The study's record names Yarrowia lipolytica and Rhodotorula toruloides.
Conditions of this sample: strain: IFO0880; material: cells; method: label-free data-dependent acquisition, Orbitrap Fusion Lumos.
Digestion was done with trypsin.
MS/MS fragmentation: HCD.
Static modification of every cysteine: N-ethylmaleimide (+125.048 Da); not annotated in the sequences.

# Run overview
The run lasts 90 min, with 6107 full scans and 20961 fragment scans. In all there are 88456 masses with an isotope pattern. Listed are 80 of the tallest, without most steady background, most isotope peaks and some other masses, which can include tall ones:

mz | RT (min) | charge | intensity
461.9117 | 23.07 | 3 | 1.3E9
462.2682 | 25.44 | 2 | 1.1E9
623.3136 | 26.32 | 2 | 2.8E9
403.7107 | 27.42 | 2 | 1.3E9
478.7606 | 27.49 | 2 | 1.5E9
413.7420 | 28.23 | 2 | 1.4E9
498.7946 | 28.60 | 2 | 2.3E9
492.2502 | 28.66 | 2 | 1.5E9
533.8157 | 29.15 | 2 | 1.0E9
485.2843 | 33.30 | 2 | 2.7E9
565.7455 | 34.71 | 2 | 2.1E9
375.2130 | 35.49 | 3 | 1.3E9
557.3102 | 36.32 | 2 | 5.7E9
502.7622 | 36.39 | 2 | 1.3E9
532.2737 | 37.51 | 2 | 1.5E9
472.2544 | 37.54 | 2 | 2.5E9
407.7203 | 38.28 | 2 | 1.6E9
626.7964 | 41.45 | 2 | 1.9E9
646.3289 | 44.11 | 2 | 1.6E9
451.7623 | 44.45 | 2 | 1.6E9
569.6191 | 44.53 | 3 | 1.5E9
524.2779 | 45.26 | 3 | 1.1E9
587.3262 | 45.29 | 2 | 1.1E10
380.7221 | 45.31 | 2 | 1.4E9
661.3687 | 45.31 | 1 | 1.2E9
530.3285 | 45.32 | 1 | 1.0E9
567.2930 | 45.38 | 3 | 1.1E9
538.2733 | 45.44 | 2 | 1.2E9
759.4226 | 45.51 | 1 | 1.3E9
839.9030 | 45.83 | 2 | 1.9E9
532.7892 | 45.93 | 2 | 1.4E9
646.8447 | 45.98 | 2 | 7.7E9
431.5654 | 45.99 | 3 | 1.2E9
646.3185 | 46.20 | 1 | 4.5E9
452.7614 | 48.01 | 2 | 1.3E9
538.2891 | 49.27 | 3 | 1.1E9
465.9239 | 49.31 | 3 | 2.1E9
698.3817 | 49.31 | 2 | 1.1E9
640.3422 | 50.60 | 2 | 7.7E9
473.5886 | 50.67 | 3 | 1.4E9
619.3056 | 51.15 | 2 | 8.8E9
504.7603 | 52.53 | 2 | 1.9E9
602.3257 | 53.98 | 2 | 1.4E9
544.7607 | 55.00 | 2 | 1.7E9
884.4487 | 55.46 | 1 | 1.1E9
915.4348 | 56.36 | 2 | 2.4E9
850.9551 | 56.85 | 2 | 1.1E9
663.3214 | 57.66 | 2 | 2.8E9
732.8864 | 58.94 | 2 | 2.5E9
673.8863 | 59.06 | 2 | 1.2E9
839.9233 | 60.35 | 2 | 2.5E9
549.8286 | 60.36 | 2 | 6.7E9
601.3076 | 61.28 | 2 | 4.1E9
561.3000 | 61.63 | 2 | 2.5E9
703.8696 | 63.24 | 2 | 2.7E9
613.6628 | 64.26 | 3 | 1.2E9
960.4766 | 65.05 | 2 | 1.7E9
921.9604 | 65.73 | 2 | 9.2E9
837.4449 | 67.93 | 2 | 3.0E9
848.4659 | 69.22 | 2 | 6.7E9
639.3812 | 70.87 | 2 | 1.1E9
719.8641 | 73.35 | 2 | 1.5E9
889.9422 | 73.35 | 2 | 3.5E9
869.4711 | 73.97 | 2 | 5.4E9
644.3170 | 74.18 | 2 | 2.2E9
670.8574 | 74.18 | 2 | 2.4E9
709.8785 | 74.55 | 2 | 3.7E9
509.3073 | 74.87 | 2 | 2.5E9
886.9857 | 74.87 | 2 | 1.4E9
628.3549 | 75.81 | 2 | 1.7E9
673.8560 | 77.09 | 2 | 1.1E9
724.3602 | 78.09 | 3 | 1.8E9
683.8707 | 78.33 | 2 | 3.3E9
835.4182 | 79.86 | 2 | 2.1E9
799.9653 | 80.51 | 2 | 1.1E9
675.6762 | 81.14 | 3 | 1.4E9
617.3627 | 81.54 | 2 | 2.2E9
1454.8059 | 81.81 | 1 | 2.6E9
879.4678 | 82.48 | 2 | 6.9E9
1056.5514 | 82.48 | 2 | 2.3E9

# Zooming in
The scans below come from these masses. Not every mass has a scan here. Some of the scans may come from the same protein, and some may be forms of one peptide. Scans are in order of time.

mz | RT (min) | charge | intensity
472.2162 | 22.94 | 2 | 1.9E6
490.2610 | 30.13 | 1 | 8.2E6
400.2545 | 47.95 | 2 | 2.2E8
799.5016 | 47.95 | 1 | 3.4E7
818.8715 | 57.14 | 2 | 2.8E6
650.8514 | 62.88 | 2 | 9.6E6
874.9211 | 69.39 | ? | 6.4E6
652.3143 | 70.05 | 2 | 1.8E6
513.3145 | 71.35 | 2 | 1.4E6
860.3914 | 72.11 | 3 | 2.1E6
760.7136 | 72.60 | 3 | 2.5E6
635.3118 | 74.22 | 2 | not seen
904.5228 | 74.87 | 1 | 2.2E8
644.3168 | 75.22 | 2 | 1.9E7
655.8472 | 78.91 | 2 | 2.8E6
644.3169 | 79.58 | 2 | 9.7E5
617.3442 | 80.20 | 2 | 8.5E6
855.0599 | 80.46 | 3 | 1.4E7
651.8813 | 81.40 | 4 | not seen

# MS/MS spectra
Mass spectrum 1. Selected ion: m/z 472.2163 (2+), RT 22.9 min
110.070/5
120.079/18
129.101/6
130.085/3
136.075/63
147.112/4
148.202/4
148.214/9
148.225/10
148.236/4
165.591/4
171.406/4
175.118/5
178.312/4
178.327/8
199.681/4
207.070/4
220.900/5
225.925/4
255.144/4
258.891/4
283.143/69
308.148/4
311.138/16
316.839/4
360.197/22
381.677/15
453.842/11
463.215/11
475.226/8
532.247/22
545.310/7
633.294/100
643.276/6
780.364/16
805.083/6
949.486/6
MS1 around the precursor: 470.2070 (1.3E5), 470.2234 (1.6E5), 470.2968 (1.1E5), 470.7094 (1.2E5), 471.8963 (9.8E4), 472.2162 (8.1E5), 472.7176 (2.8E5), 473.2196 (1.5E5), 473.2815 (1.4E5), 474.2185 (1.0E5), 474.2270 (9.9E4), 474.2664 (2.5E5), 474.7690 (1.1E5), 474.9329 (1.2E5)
Fragment annotation: 120.079 (immonium F), 136.075 (immonium Y), 175.118 (y1), 283.143 (a2), 308.148 (y7-H2O²⁺), 311.138 (b2), 360.197 (y4), 381.677 (y8-H2O²⁺), 463.215 (prec-H2O²⁺), 475.226 (y5), 532.247 (y6), 633.294 (y7), 780.364 (y8)
Best hit: YFTGDGAGR
Reliability: almost certain, 99%
Source protein: Acetyl-coenzyme A synthetase (AAT19DRAFT_14597, A0A2T0A8A9)

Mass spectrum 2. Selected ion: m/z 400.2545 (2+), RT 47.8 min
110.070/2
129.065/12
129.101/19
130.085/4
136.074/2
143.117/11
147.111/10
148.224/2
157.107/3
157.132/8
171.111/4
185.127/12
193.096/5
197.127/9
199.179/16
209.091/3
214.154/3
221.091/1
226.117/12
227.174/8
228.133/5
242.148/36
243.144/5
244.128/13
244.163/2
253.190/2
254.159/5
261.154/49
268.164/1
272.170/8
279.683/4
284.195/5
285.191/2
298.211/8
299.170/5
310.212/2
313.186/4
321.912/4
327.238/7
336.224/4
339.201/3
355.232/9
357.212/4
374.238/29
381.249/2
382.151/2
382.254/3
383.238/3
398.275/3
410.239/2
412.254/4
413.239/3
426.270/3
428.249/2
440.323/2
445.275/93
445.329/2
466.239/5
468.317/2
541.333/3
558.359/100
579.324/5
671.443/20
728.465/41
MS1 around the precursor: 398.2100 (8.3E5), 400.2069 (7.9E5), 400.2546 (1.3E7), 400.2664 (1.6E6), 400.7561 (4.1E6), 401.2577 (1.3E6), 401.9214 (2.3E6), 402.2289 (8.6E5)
Fragment annotation: 129.065 (b2), 129.101 (y1-H2O), 130.085 (y1-NH3), 143.117 (GL-CO internal), 147.111 (y1), 157.132 (LA-CO internal), 171.111 (GL internal), 185.127 (LA internal), 199.179 (LL-CO internal), 214.154 (a3), 227.174 (LL internal), 228.133 (LN internal), 242.148 (b3), 243.144 (y2-H2O), 244.128 (y2-NH3), 261.154 (y2), 279.683 (y5²⁺), 284.195 (GLL internal), 298.211 (LLA internal), 299.170 (ALN internal), 327.238 (a4), 336.224 (y6²⁺), 355.232 (b4), 357.212 (y3-NH3), 374.238 (y3), 398.275 (a5), 412.254 (LALN internal), 426.270 (b5), 428.249 (y4-NH3), 445.275 (y4), 541.333 (y5-NH3), 558.359 (y5), 671.443 (y6), 728.465 (y7)
Best hit: AGLLALNK
Reliability: almost certain, 99%
Source protein: ATP-citrate synthase (FGENESH: predicted gene_11.31, A0A0K3CJ29)

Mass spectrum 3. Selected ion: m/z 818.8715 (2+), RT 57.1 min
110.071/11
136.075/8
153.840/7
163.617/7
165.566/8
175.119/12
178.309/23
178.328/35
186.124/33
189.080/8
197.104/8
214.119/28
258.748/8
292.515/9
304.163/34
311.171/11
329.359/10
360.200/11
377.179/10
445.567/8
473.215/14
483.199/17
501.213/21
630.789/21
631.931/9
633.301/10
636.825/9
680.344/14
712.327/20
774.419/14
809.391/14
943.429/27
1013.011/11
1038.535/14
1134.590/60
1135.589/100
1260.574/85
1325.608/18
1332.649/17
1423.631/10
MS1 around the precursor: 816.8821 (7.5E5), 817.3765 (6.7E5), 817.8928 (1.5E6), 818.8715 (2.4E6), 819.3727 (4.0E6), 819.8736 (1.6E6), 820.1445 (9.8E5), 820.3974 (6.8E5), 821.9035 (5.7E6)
Against scan 1, this peptide measures about 693.31 Da heavier. Recurring here: that scan's y1, y4 and y7.
Fragment annotation: 136.075 (immonium Y), 175.119 (y1), 186.124 (a2), 214.119 (b2), 360.200 (y4), 377.179 (b3), 630.789 (y12²⁺), 633.301 (y7), 712.327 (y13²⁺), 943.429 (y9), 1260.574 (y12), 1423.631 (y13)
Best hit: NVYPGYYFTGDGAGR
Reliability: highly likely, 90%
Source protein: Acetyl-coenzyme A synthetase (AAT19DRAFT_14597, A0A2T0A8A9)

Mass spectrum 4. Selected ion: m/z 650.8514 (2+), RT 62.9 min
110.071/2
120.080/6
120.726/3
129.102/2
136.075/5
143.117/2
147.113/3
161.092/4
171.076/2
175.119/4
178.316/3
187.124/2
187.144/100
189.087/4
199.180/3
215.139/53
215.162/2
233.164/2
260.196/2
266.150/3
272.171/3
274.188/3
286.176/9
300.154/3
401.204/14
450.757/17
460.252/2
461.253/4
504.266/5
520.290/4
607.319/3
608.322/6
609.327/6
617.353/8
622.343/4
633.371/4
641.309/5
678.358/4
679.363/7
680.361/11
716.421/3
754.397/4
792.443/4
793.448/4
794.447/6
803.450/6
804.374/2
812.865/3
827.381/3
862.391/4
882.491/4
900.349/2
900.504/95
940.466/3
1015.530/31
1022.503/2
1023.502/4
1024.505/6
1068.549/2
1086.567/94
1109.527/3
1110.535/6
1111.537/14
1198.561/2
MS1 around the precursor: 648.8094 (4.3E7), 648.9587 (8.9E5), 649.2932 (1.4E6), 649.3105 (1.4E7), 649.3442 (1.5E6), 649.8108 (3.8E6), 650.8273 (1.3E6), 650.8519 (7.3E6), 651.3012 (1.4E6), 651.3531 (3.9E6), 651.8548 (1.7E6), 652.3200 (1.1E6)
Fragment annotation: 129.102 (y1-H2O), 147.113 (y1), 187.144 (a2), 215.139 (b2), 260.196 (y2), 286.176 (b3), 300.154 (LAD internal), 401.204 (b4), 450.757 (y8²⁺), 504.266 (y4), 617.353 (y5), 716.421 (y6), 803.450 (y7), 882.491 (y8-H2O), 900.504 (y8), 1015.530 (y9), 1023.502 (b10-H2O), 1068.549 (y10-H2O), 1086.567 (y10)
Best hit: TLADPSVIDEIK
Reliability: almost certain, 99%
Source protein: Acetyl-coenzyme A synthetase (AAT19DRAFT_14597, A0A2T0A8A9)

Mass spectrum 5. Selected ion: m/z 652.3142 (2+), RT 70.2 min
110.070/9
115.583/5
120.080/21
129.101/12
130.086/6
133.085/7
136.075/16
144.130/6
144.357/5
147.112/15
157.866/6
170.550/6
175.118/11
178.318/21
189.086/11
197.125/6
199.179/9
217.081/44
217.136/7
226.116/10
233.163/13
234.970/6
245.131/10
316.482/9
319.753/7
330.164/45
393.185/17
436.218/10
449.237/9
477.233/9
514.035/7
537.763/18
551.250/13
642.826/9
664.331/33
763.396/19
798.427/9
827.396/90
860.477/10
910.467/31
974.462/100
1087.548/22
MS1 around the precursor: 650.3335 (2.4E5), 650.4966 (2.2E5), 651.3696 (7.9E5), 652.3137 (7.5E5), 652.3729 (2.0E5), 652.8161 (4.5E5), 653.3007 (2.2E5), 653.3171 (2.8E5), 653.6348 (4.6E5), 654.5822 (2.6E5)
Fragment annotation: 120.080 (immonium F), 129.101 (y1-H2O), 130.086 (y1-NH3), 136.075 (immonium Y), 147.112 (y1), 189.086 (a2), 217.081 (b2), 330.164 (b3), 436.218 (y4), 449.237 (a4), 477.233 (b4), 551.250 (y5), 664.331 (y6), 763.396 (y7-CH4SO), 827.396 (y7), 910.467 (y8-CH4SO), 974.462 (y8), 1087.548 (y9)
Best hit: TDIFYLDM(ox)AAK
Reliability: almost certain, 99%
Source protein: ATP-citrate synthase (FGENESH: predicted gene_11.31, A0A0K3CJ29)

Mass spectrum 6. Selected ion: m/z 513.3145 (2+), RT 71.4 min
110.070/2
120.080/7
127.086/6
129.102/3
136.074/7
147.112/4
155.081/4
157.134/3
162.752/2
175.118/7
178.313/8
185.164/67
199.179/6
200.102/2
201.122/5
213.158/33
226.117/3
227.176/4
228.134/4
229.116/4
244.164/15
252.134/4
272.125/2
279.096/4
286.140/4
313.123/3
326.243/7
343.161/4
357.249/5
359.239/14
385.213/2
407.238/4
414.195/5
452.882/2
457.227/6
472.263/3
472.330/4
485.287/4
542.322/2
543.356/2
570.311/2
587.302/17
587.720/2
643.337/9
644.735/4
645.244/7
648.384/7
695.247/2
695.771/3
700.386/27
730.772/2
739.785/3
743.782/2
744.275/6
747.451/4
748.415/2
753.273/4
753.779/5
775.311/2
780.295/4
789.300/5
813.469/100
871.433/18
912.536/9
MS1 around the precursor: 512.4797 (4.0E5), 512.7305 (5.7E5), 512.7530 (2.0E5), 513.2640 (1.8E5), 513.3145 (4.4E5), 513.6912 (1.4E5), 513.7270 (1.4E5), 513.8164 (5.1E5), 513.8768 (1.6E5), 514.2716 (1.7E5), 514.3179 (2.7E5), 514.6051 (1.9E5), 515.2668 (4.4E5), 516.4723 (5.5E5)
Fragment annotation: 129.102 (y1-H2O), 147.112 (y1), 185.164 (a2), 199.179 (LI-CO internal), 201.122 (IN(deam)-CO internal), 213.158 (b2), 227.176 (LI internal), 229.116 (IN(deam) internal), 244.164 (y2), 326.243 (b3), 357.249 (y3), 407.238 (y7²⁺), 457.227 (LIN(deam)D internal), 587.302 (y5), 700.386 (y6), 813.469 (y7), 912.536 (y8)
Best hit: LVLIN(deam)DLPK
Reliability: almost certain, 98%
Source protein: Acetyl-coenzyme A synthetase (AAT19DRAFT_14597, A0A2T0A8A9)

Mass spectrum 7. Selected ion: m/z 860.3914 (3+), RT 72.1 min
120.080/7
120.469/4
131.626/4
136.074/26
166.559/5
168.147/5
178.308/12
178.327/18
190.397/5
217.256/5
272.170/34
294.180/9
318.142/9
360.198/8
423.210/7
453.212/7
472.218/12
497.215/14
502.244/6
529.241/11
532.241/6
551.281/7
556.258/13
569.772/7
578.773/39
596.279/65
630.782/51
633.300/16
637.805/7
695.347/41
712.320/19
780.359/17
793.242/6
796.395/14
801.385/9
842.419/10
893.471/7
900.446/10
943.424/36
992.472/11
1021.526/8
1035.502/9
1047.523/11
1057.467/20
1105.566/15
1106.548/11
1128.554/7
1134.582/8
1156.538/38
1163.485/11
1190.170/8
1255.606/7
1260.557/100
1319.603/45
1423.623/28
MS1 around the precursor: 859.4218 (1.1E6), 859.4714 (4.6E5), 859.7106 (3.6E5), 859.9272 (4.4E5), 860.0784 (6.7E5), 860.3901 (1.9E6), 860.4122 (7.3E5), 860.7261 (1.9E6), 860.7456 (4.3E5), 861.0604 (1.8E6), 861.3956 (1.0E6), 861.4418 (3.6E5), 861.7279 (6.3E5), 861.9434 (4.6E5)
Relative to scan 3, this peptide measures about 942.42 Da heavier. The peaks in common include that scan's y4, y12, y12²⁺, y13 and y13²⁺. Shifted by that mass: scan 3's b2 to 1156.538 (b9 here), b3 to 1319.603 (b10 here).
Fragment annotation: 120.080 (immonium F), 136.074 (immonium Y), 318.142 (YPG internal), 360.198 (y4), 472.218 (b7²⁺), 529.241 (b8²⁺), 532.241 (y6), 569.772 (b9-H2O²⁺), 578.773 (b9²⁺), 630.782 (y12²⁺), 712.320 (y13²⁺), 780.359 (y8), 796.395 (b6), 943.424 (b7), 1057.467 (b8), 1156.538 (b9), 1255.606 (b10-CH4SO), 1260.557 (y12), 1319.603 (b10), 1423.623 (y13)
Best hit: RFLDTYM(ox)NVYPGYYFTGDGAGR
Reliability: highly likely, 90%
Source protein: Acetyl-coenzyme A synthetase (AAT19DRAFT_14597, A0A2T0A8A9)

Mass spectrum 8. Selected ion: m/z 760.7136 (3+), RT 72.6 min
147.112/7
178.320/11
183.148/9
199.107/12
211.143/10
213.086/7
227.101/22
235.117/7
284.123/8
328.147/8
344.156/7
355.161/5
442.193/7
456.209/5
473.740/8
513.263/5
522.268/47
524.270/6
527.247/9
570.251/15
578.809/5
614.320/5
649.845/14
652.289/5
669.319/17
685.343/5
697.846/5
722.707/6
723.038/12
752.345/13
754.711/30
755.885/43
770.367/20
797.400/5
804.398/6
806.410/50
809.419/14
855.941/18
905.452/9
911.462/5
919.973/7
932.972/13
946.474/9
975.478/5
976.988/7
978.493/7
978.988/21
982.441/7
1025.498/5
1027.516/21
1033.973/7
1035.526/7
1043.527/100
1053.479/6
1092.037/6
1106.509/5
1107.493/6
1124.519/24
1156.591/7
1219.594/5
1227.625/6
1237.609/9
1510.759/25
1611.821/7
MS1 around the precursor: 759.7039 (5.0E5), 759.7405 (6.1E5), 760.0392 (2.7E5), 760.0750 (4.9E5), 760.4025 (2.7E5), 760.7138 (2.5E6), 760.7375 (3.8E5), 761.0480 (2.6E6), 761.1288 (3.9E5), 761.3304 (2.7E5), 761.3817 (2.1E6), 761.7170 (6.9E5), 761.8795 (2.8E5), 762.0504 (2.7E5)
Fragment annotation: 147.112 (y1), 183.148 (LP-CO internal), 199.107 (a2), 211.143 (LP internal), 213.086 (PD internal), 227.101 (b2), 235.117 (PH internal), 284.123 (PDA internal), 328.147 (b3), 344.156 (TNQ internal), 355.161 (PDAA internal), 442.193 (b4), 473.740 (y7²⁺), 513.263 (y8-H2O²⁺), 522.268 (y8²⁺), 524.270 (y4), 570.251 (b5), 578.809 (y9²⁺), 614.320 (y10²⁺), 649.845 (y11²⁺), 652.289 (b6-NH3), 669.319 (b6), 685.343 (y18³⁺), 752.345 (b7-H2O), 754.711 (prec-H2O³⁺), 755.885 (y13²⁺), 770.367 (b7), 797.400 (y14-H2O²⁺), 806.410 (y14²⁺), 809.419 (y6), 855.941 (y15²⁺), 911.462 (y16-NH3²⁺), 919.973 (y16²⁺), 946.474 (y7), 976.988 (y17²⁺), 982.441 (b9), 1027.516 (y18²⁺), 1043.527 (y8), 1053.479 (b10), 1092.037 (y19²⁺), 1106.509 (b11-H2O), 1107.493 (b11-NH3), 1124.519 (b11), 1219.594 (b12-H2O), 1237.609 (b12), 1510.759 (y13), 1611.821 (y14)
Best hit: PETNQVTPDAALPHWVFTEK
Reliability: almost certain, 99%
Source protein: ATP-citrate synthase (FGENESH: predicted gene_11.31, A0A0K3CJ29)

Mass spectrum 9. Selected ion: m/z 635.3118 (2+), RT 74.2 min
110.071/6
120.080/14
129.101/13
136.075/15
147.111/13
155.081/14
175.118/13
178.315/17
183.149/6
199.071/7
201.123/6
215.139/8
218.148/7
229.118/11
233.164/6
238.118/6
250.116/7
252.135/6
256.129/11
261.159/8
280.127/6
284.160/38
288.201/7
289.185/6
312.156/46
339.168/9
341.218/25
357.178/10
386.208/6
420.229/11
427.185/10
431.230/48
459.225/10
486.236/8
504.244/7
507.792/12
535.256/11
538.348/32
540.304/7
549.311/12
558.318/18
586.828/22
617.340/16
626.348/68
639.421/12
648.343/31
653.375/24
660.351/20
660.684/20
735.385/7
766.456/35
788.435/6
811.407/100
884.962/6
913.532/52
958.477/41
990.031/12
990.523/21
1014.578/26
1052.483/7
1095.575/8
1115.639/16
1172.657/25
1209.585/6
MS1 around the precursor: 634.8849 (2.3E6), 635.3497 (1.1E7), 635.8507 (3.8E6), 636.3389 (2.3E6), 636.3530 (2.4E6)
Fragment annotation: 120.080 (immonium F), 129.101 (y1-H2O), 136.075 (immonium Y), 147.111 (y1), 199.071 (b2), 201.123 (y2-NH3), 218.148 (y2), 284.160 (a3), 289.185 (y3), 312.156 (b3), 420.229 (y4), 431.230 (a4), 459.225 (b4), 535.256 (y5), 648.343 (y6), 735.385 (b6), 811.407 (y7), 958.477 (y8), 1052.483 (b9)
Best hit: T(-h2o)DIFYLDMAAK
Reliability: about even, 50%
Alternative assignments: TD(-h2o)IFYLDMAAK (about even, 40%)
The peaks do not settle the modification site.
Source protein: ATP-citrate synthase (FGENESH: predicted gene_11.31, A0A0K3CJ29)

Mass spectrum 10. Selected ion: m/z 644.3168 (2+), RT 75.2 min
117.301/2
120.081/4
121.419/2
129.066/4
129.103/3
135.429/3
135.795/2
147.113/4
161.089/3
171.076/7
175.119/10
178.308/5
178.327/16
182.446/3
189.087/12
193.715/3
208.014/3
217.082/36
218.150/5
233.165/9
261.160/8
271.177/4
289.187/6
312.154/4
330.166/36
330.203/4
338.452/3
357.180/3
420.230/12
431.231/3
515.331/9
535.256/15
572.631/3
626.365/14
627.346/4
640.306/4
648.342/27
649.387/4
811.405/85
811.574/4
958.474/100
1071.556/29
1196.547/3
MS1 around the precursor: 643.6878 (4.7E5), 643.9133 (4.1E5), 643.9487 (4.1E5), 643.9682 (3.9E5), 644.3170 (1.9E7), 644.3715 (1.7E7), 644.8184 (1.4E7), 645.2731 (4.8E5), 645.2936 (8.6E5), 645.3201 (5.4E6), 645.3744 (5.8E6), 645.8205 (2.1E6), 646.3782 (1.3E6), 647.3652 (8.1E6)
Relative to scan 5, the neutral mass is about 15.99 Da lighter. The peaks in common include scan 5's b2, b3 and y1. Moved by the same mass: that scan's y4 to 420.230, y5 to 535.256, y6 to 648.342, y7 to 811.405, y8 to 958.474.
Fragment annotation: 120.081 (immonium F), 129.103 (y1-H2O), 147.113 (y1), 189.087 (a2), 217.082 (b2), 218.150 (y2), 233.165 (IF-CO internal), 261.160 (IF internal), 271.177 (y3-H2O), 289.187 (y3), 312.154 (b3-H2O), 330.166 (b3), 420.230 (y4), 535.256 (y5), 640.306 (b5), 648.342 (y6), 811.405 (y7), 958.474 (y8), 1071.556 (y9)
Best hit: TDIFYLDMAAK
Reliability: almost certain, 99%
Source protein: ATP-citrate synthase (FGENESH: predicted gene_11.31, A0A0K3CJ29)

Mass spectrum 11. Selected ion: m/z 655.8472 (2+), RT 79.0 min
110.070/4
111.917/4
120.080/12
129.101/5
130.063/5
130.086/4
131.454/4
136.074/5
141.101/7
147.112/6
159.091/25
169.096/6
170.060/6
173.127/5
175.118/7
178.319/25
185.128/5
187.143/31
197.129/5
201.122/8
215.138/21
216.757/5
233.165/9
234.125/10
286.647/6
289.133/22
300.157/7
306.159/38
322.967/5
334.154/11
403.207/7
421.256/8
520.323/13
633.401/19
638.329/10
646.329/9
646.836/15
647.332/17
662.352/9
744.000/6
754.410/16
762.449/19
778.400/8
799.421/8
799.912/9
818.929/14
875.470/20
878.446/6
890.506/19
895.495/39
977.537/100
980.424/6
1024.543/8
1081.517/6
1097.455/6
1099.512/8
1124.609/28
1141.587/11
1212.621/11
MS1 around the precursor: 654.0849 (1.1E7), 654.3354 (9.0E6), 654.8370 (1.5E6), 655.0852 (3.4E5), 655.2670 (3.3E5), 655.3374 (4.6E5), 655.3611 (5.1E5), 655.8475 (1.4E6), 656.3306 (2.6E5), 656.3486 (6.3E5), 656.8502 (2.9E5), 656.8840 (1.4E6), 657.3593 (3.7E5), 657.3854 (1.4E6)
Fragment annotation: 120.080 (immonium F), 159.091 (immonium W), 175.118 (y1), 306.159 (a2), 334.154 (b2), 421.256 (y3), 520.323 (y4), 633.401 (y5), 646.836 (prec-H2O²⁺), 647.332 (prec-NH3²⁺), 762.449 (y6), 890.506 (y7), 977.537 (y8), 1124.609 (y9)
Best hit: WFSQEIVVFR
Reliability: almost certain, 99%
Source protein: DNA polymerase epsilon subunit B (AAT19DRAFT_9567, A0A2T0A2I7)

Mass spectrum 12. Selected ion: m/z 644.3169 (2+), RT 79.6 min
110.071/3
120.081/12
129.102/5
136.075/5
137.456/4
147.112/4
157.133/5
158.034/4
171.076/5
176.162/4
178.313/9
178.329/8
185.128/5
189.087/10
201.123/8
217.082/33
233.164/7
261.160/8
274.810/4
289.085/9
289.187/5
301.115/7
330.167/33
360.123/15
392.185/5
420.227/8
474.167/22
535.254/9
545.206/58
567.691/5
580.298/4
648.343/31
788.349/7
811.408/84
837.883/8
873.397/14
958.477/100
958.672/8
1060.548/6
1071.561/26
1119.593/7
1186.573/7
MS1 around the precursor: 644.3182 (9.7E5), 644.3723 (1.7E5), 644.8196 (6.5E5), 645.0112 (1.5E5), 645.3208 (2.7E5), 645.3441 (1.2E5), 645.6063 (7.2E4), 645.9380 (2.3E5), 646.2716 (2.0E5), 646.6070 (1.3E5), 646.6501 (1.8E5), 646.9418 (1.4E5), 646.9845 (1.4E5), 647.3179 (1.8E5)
Same precursor as scan 10, but 4 min later. Recurring here: scan 10's y1, y3, y4, y5, y6, y7, y8 and y9.
Fragment annotation: 120.081 (immonium F), 129.102 (y1-H2O), 136.075 (immonium Y), 147.112 (y1), 189.087 (a2), 201.123 (y2-NH3), 217.082 (b2), 233.164 (IF-CO internal), 261.160 (IF internal), 289.187 (y3), 330.167 (b3), 392.185 (YLD internal), 420.227 (y4), 535.254 (y5), 648.343 (y6), 811.408 (y7), 958.477 (y8), 1071.561 (y9), 1186.573 (y10)
Best hit: TDIFYLDMAAK
Reliability: almost certain, 99%
Source protein: ATP-citrate synthase (FGENESH: predicted gene_11.31, A0A0K3CJ29)

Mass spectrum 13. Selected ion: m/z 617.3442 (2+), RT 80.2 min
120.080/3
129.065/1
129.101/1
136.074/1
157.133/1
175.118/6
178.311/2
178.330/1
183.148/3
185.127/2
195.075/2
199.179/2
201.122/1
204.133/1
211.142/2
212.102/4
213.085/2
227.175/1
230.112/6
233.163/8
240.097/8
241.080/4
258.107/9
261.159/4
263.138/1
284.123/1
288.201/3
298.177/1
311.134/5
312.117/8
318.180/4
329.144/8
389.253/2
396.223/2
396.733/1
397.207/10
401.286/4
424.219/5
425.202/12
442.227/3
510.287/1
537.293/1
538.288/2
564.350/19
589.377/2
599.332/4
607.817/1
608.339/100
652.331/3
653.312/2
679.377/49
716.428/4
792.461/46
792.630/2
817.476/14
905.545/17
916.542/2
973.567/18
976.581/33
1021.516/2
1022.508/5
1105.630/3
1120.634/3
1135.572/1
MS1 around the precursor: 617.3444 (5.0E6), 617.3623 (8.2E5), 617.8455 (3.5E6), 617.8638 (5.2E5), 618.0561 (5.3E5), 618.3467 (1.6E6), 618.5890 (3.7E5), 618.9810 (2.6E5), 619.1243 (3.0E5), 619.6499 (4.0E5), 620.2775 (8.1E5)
Fragment annotation: 136.074 (immonium Y), 157.133 (AL-CO internal), 175.118 (y1), 185.127 (AL internal), 199.179 (LI-CO internal), 227.175 (LI internal), 230.112 (a2), 240.097 (b2-H2O), 241.080 (b2-NH3), 258.107 (b2), 288.201 (y2), 311.134 (b3-H2O), 312.117 (b3-NH3), 329.144 (b3), 396.733 (y6²⁺), 401.286 (y3), 424.219 (b4-H2O), 425.202 (b4-NH3), 442.227 (b4), 538.288 (b5-NH3), 564.350 (y4), 608.339 (prec-H2O²⁺), 652.331 (b6-H2O), 653.312 (b6-NH3), 679.377 (y5), 792.461 (y6), 905.545 (y7), 976.581 (y8), 1105.630 (y9)
Best hit: QEALIDYIIR
Reliability: almost certain, 99%
Source protein: ATP-citrate synthase (FGENESH: predicted gene_11.31, A0A0K3CJ29)

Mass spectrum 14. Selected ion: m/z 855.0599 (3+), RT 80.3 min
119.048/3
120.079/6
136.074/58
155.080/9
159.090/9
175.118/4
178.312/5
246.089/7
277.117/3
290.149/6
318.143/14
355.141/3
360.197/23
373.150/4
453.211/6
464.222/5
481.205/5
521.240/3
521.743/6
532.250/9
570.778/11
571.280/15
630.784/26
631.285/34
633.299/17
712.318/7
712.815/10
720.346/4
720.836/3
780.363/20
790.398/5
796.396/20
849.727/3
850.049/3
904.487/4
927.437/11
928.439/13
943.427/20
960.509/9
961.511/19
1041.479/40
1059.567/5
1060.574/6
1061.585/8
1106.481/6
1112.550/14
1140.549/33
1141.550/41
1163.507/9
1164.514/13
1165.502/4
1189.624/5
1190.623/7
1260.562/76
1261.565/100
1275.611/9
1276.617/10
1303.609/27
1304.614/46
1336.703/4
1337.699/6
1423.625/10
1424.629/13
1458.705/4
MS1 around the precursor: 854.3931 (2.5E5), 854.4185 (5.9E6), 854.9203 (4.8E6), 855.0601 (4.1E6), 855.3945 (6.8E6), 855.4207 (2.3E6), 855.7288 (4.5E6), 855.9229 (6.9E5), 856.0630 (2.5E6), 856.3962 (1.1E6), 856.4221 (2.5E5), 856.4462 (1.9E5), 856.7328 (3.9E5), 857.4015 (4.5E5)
Compared with scan 7, this peptide measures about 15.99 Da lighter. Shared peaks include that scan's b6, y4, y6, y8, y12, y12²⁺, y13 and y13²⁺. Moved by the same mass, divided by the ion's charge: that scan's b7 to 927.437, b7²⁺ to 464.222, b8 to 1041.479, b8²⁺ to 521.240, b9 to 1140.549.
Fragment annotation: 120.079 (immonium F), 136.074 (immonium Y), 155.080 (PG internal), 175.118 (y1), 246.089 (MN internal), 318.143 (YPG internal), 360.197 (y4), 464.222 (b7²⁺), 481.205 (YPGY internal), 521.240 (b8²⁺), 532.250 (y6), 570.778 (b9²⁺), 571.280 (b9²⁺ M+1), 630.784 (y12²⁺), 631.285 (y12²⁺ M+1), 633.299 (y7), 712.318 (y13²⁺), 712.815 (y13²⁺ M+1), 720.346 (b12-H2O²⁺), 720.836 (b12-NH3²⁺), 780.363 (y8), 796.396 (b6), 927.437 (b7), 928.439 (b7 M+1), 943.427 (y9), 1041.479 (b8), 1106.481 (y10), 1112.550 (a9), 1140.549 (b9), 1141.550 (b9 M+1), 1163.507 (y11), 1260.562 (y12), 1261.565 (y12 M+1), 1275.611 (a10), 1276.617 (a10 M+1), 1303.609 (b10), 1423.625 (y13), 1424.629 (y13 M+1)
Best hit: RFLDTYMNVYPGYYFTGDGAGR
Reliability: almost certain, 99%
Source protein: Acetyl-coenzyme A synthetase (AAT19DRAFT_14597, A0A2T0A8A9)

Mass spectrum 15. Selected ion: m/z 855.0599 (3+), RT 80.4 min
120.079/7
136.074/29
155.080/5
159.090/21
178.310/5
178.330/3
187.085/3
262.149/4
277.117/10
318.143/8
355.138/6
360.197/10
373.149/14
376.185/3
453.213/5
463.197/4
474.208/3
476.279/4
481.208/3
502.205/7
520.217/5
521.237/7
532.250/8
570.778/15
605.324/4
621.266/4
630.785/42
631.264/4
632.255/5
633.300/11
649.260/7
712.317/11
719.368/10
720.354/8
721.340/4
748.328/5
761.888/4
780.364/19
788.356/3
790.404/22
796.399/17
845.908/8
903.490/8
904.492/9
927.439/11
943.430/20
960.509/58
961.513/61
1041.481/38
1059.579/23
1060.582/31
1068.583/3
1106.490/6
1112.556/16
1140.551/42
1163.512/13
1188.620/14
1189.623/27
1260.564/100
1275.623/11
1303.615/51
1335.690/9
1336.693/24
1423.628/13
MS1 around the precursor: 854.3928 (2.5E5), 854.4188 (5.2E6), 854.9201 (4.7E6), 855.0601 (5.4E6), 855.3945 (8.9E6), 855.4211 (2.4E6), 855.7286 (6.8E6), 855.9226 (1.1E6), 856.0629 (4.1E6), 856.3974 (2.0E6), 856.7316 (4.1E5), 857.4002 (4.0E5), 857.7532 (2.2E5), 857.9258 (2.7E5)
The same precursor as scan 14 and at about the same time. The peaks in common include scan 14's y8, y9, y10, y11, y12, y12²⁺, y13 and y13²⁺.
Fragment annotation: 120.079 (immonium F), 136.074 (immonium Y), 155.080 (PG internal), 318.143 (YPG internal), 360.197 (y4), 376.185 (FLD internal), 481.208 (YPGY internal), 532.250 (y6), 570.778 (b9²⁺), 630.785 (y12²⁺), 633.300 (y7), 712.317 (y13²⁺), 780.364 (y8), 796.399 (b6), 927.439 (b7), 943.430 (y9), 1041.481 (b8), 1106.490 (y10), 1112.556 (a9), 1140.551 (b9), 1163.512 (y11), 1260.564 (y12), 1275.623 (a10), 1303.615 (b10), 1423.628 (y13)
Best hit: RFLDTYMNVYPGYYFTGDGAGR
Reliability: almost certain, 99%
Source protein: Acetyl-coenzyme A synthetase (AAT19DRAFT_14597, A0A2T0A8A9)
Probable second peptide in the scan: EGWFEVGLANETLSR, charge 2, m/z 854.42; its peaks: 262.149 (y2), 373.149 (b3), 476.279 (y4), 520.217 (b4), 605.324 (y5), 649.260 (b5), 719.368 (y6), 748.328 (b6), 790.404 (y7), 903.490 (y8), 960.509 (y9), 1059.579 (y10), 1188.620 (y11), 1335.690 (y12)

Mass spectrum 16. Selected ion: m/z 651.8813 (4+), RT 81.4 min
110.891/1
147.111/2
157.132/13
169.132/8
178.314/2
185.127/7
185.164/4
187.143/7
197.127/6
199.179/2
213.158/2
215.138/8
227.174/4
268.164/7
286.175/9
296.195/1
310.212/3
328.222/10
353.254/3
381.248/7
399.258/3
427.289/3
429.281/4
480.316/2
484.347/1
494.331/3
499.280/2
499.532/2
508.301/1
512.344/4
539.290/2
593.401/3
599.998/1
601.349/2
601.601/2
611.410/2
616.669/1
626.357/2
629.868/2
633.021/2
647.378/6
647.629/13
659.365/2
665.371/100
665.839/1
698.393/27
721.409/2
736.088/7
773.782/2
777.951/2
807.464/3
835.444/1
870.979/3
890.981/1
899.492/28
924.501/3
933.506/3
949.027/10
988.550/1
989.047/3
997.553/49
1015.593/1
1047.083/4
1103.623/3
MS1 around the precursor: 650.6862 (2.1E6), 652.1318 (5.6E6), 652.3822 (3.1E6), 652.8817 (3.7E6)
Fragment annotation: 147.111 (y1), 157.132 (a2), 169.132 (VP-CO internal), 185.127 (b2), 185.164 (LV-CO internal), 187.143 (y3²⁺), 197.127 (VP internal), 199.179 (LL-CO internal), 213.158 (LV internal), 215.138 (LT internal), 227.174 (LL internal), 268.164 (b3-H2O), 286.175 (b3), 296.195 (VPV internal), 310.212 (LVP internal), 328.222 (LTL internal), 381.248 (b4-H2O), 399.258 (b4), 427.289 (TLLV internal), 429.281 (y7²⁺), 484.347 (a5), 494.331 (b5-H2O), 512.344 (b5), 593.401 (b6-H2O), 599.998 (y16³⁺), 611.410 (b6), 633.021 (y17³⁺), 647.378 (prec-H2O⁴⁺), 647.629 (prec-NH3⁴⁺), 665.371 (y18³⁺), 698.393 (y19³⁺), 721.409 (y12²⁺), 736.088 (y20³⁺), 773.782 (y21³⁺), 777.951 (y13²⁺), 807.464 (y22³⁺), 870.979 (y15²⁺), 890.981 (y16-NH3²⁺), 899.492 (y16²⁺), 949.027 (y17²⁺), 988.550 (y18-H2O²⁺), 989.047 (y18-NH3²⁺), 997.553 (y18²⁺), 1047.083 (y19²⁺), 1103.623 (y20²⁺)
Best hit: ALTLLVPVGGELPSRDEIRSQLLK
Reliability: almost certain, 99%
Source protein: ATP-citrate synthase (FGENESH: predicted gene_11.31, A0A0K3CJ29)

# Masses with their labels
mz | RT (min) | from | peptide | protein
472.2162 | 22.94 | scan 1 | YFTGDGAGR | Acetyl-coenzyme A synthetase (A0A2T0A8A9)
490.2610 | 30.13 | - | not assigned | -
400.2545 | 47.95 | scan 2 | AGLLALNK | ATP-citrate synthase (A0A0K3CJ29)
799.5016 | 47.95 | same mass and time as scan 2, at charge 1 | AGLLALNK | ATP-citrate synthase (A0A0K3CJ29)
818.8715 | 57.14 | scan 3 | NVYPGYYFTGDGAGR | Acetyl-coenzyme A synthetase (A0A2T0A8A9)
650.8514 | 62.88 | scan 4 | TLADPSVIDEIK | Acetyl-coenzyme A synthetase (A0A2T0A8A9)
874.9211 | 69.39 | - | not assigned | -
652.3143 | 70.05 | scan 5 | TDIFYLDM(ox)AAK | ATP-citrate synthase (A0A0K3CJ29)
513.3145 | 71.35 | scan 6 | LVLIN(deam)DLPK | Acetyl-coenzyme A synthetase (A0A2T0A8A9)
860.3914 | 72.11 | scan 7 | RFLDTYM(ox)NVYPGYYFTGDGAGR | Acetyl-coenzyme A synthetase (A0A2T0A8A9)
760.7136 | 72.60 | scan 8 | PETNQVTPDAALPHWVFTEK | ATP-citrate synthase (A0A0K3CJ29)
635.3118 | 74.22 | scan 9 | T(-h2o)DIFYLDMAAK (site uncertain) | ATP-citrate synthase (A0A0K3CJ29)
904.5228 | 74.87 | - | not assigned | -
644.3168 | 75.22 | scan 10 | TDIFYLDMAAK | ATP-citrate synthase (A0A0K3CJ29)
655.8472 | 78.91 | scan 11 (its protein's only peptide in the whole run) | WFSQEIVVFR | DNA polymerase epsilon subunit B (A0A2T0A2I7) (rests on one peptide)
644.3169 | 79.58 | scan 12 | TDIFYLDMAAK | ATP-citrate synthase (A0A0K3CJ29)
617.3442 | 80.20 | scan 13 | QEALIDYIIR | ATP-citrate synthase (A0A0K3CJ29)
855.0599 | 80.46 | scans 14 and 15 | RFLDTYMNVYPGYYFTGDGAGR | Acetyl-coenzyme A synthetase (A0A2T0A8A9)
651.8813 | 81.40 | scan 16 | ALTLLVPVGGELPSRDEIRSQLLK | ATP-citrate synthase (A0A0K3CJ29)

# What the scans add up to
- Scans 1, 3, 4, 6, 7, 14 and 15: 5 peptides of Acetyl-coenzyme A synthetase (AAT19DRAFT_14597, A0A2T0A8A9). These scans cover residues 491-512, 608-616 and 643-654 of its 660 residues.
- Scans 2, 5, 8, 9, 10, 12, 13 and 16: 5 peptides of ATP-citrate synthase (FGENESH: predicted gene_11.31, A0A0K3CJ29). These scans cover residues 49-68, 83-90, 163-186, 194-203 and 232-242 of its 1157 residues.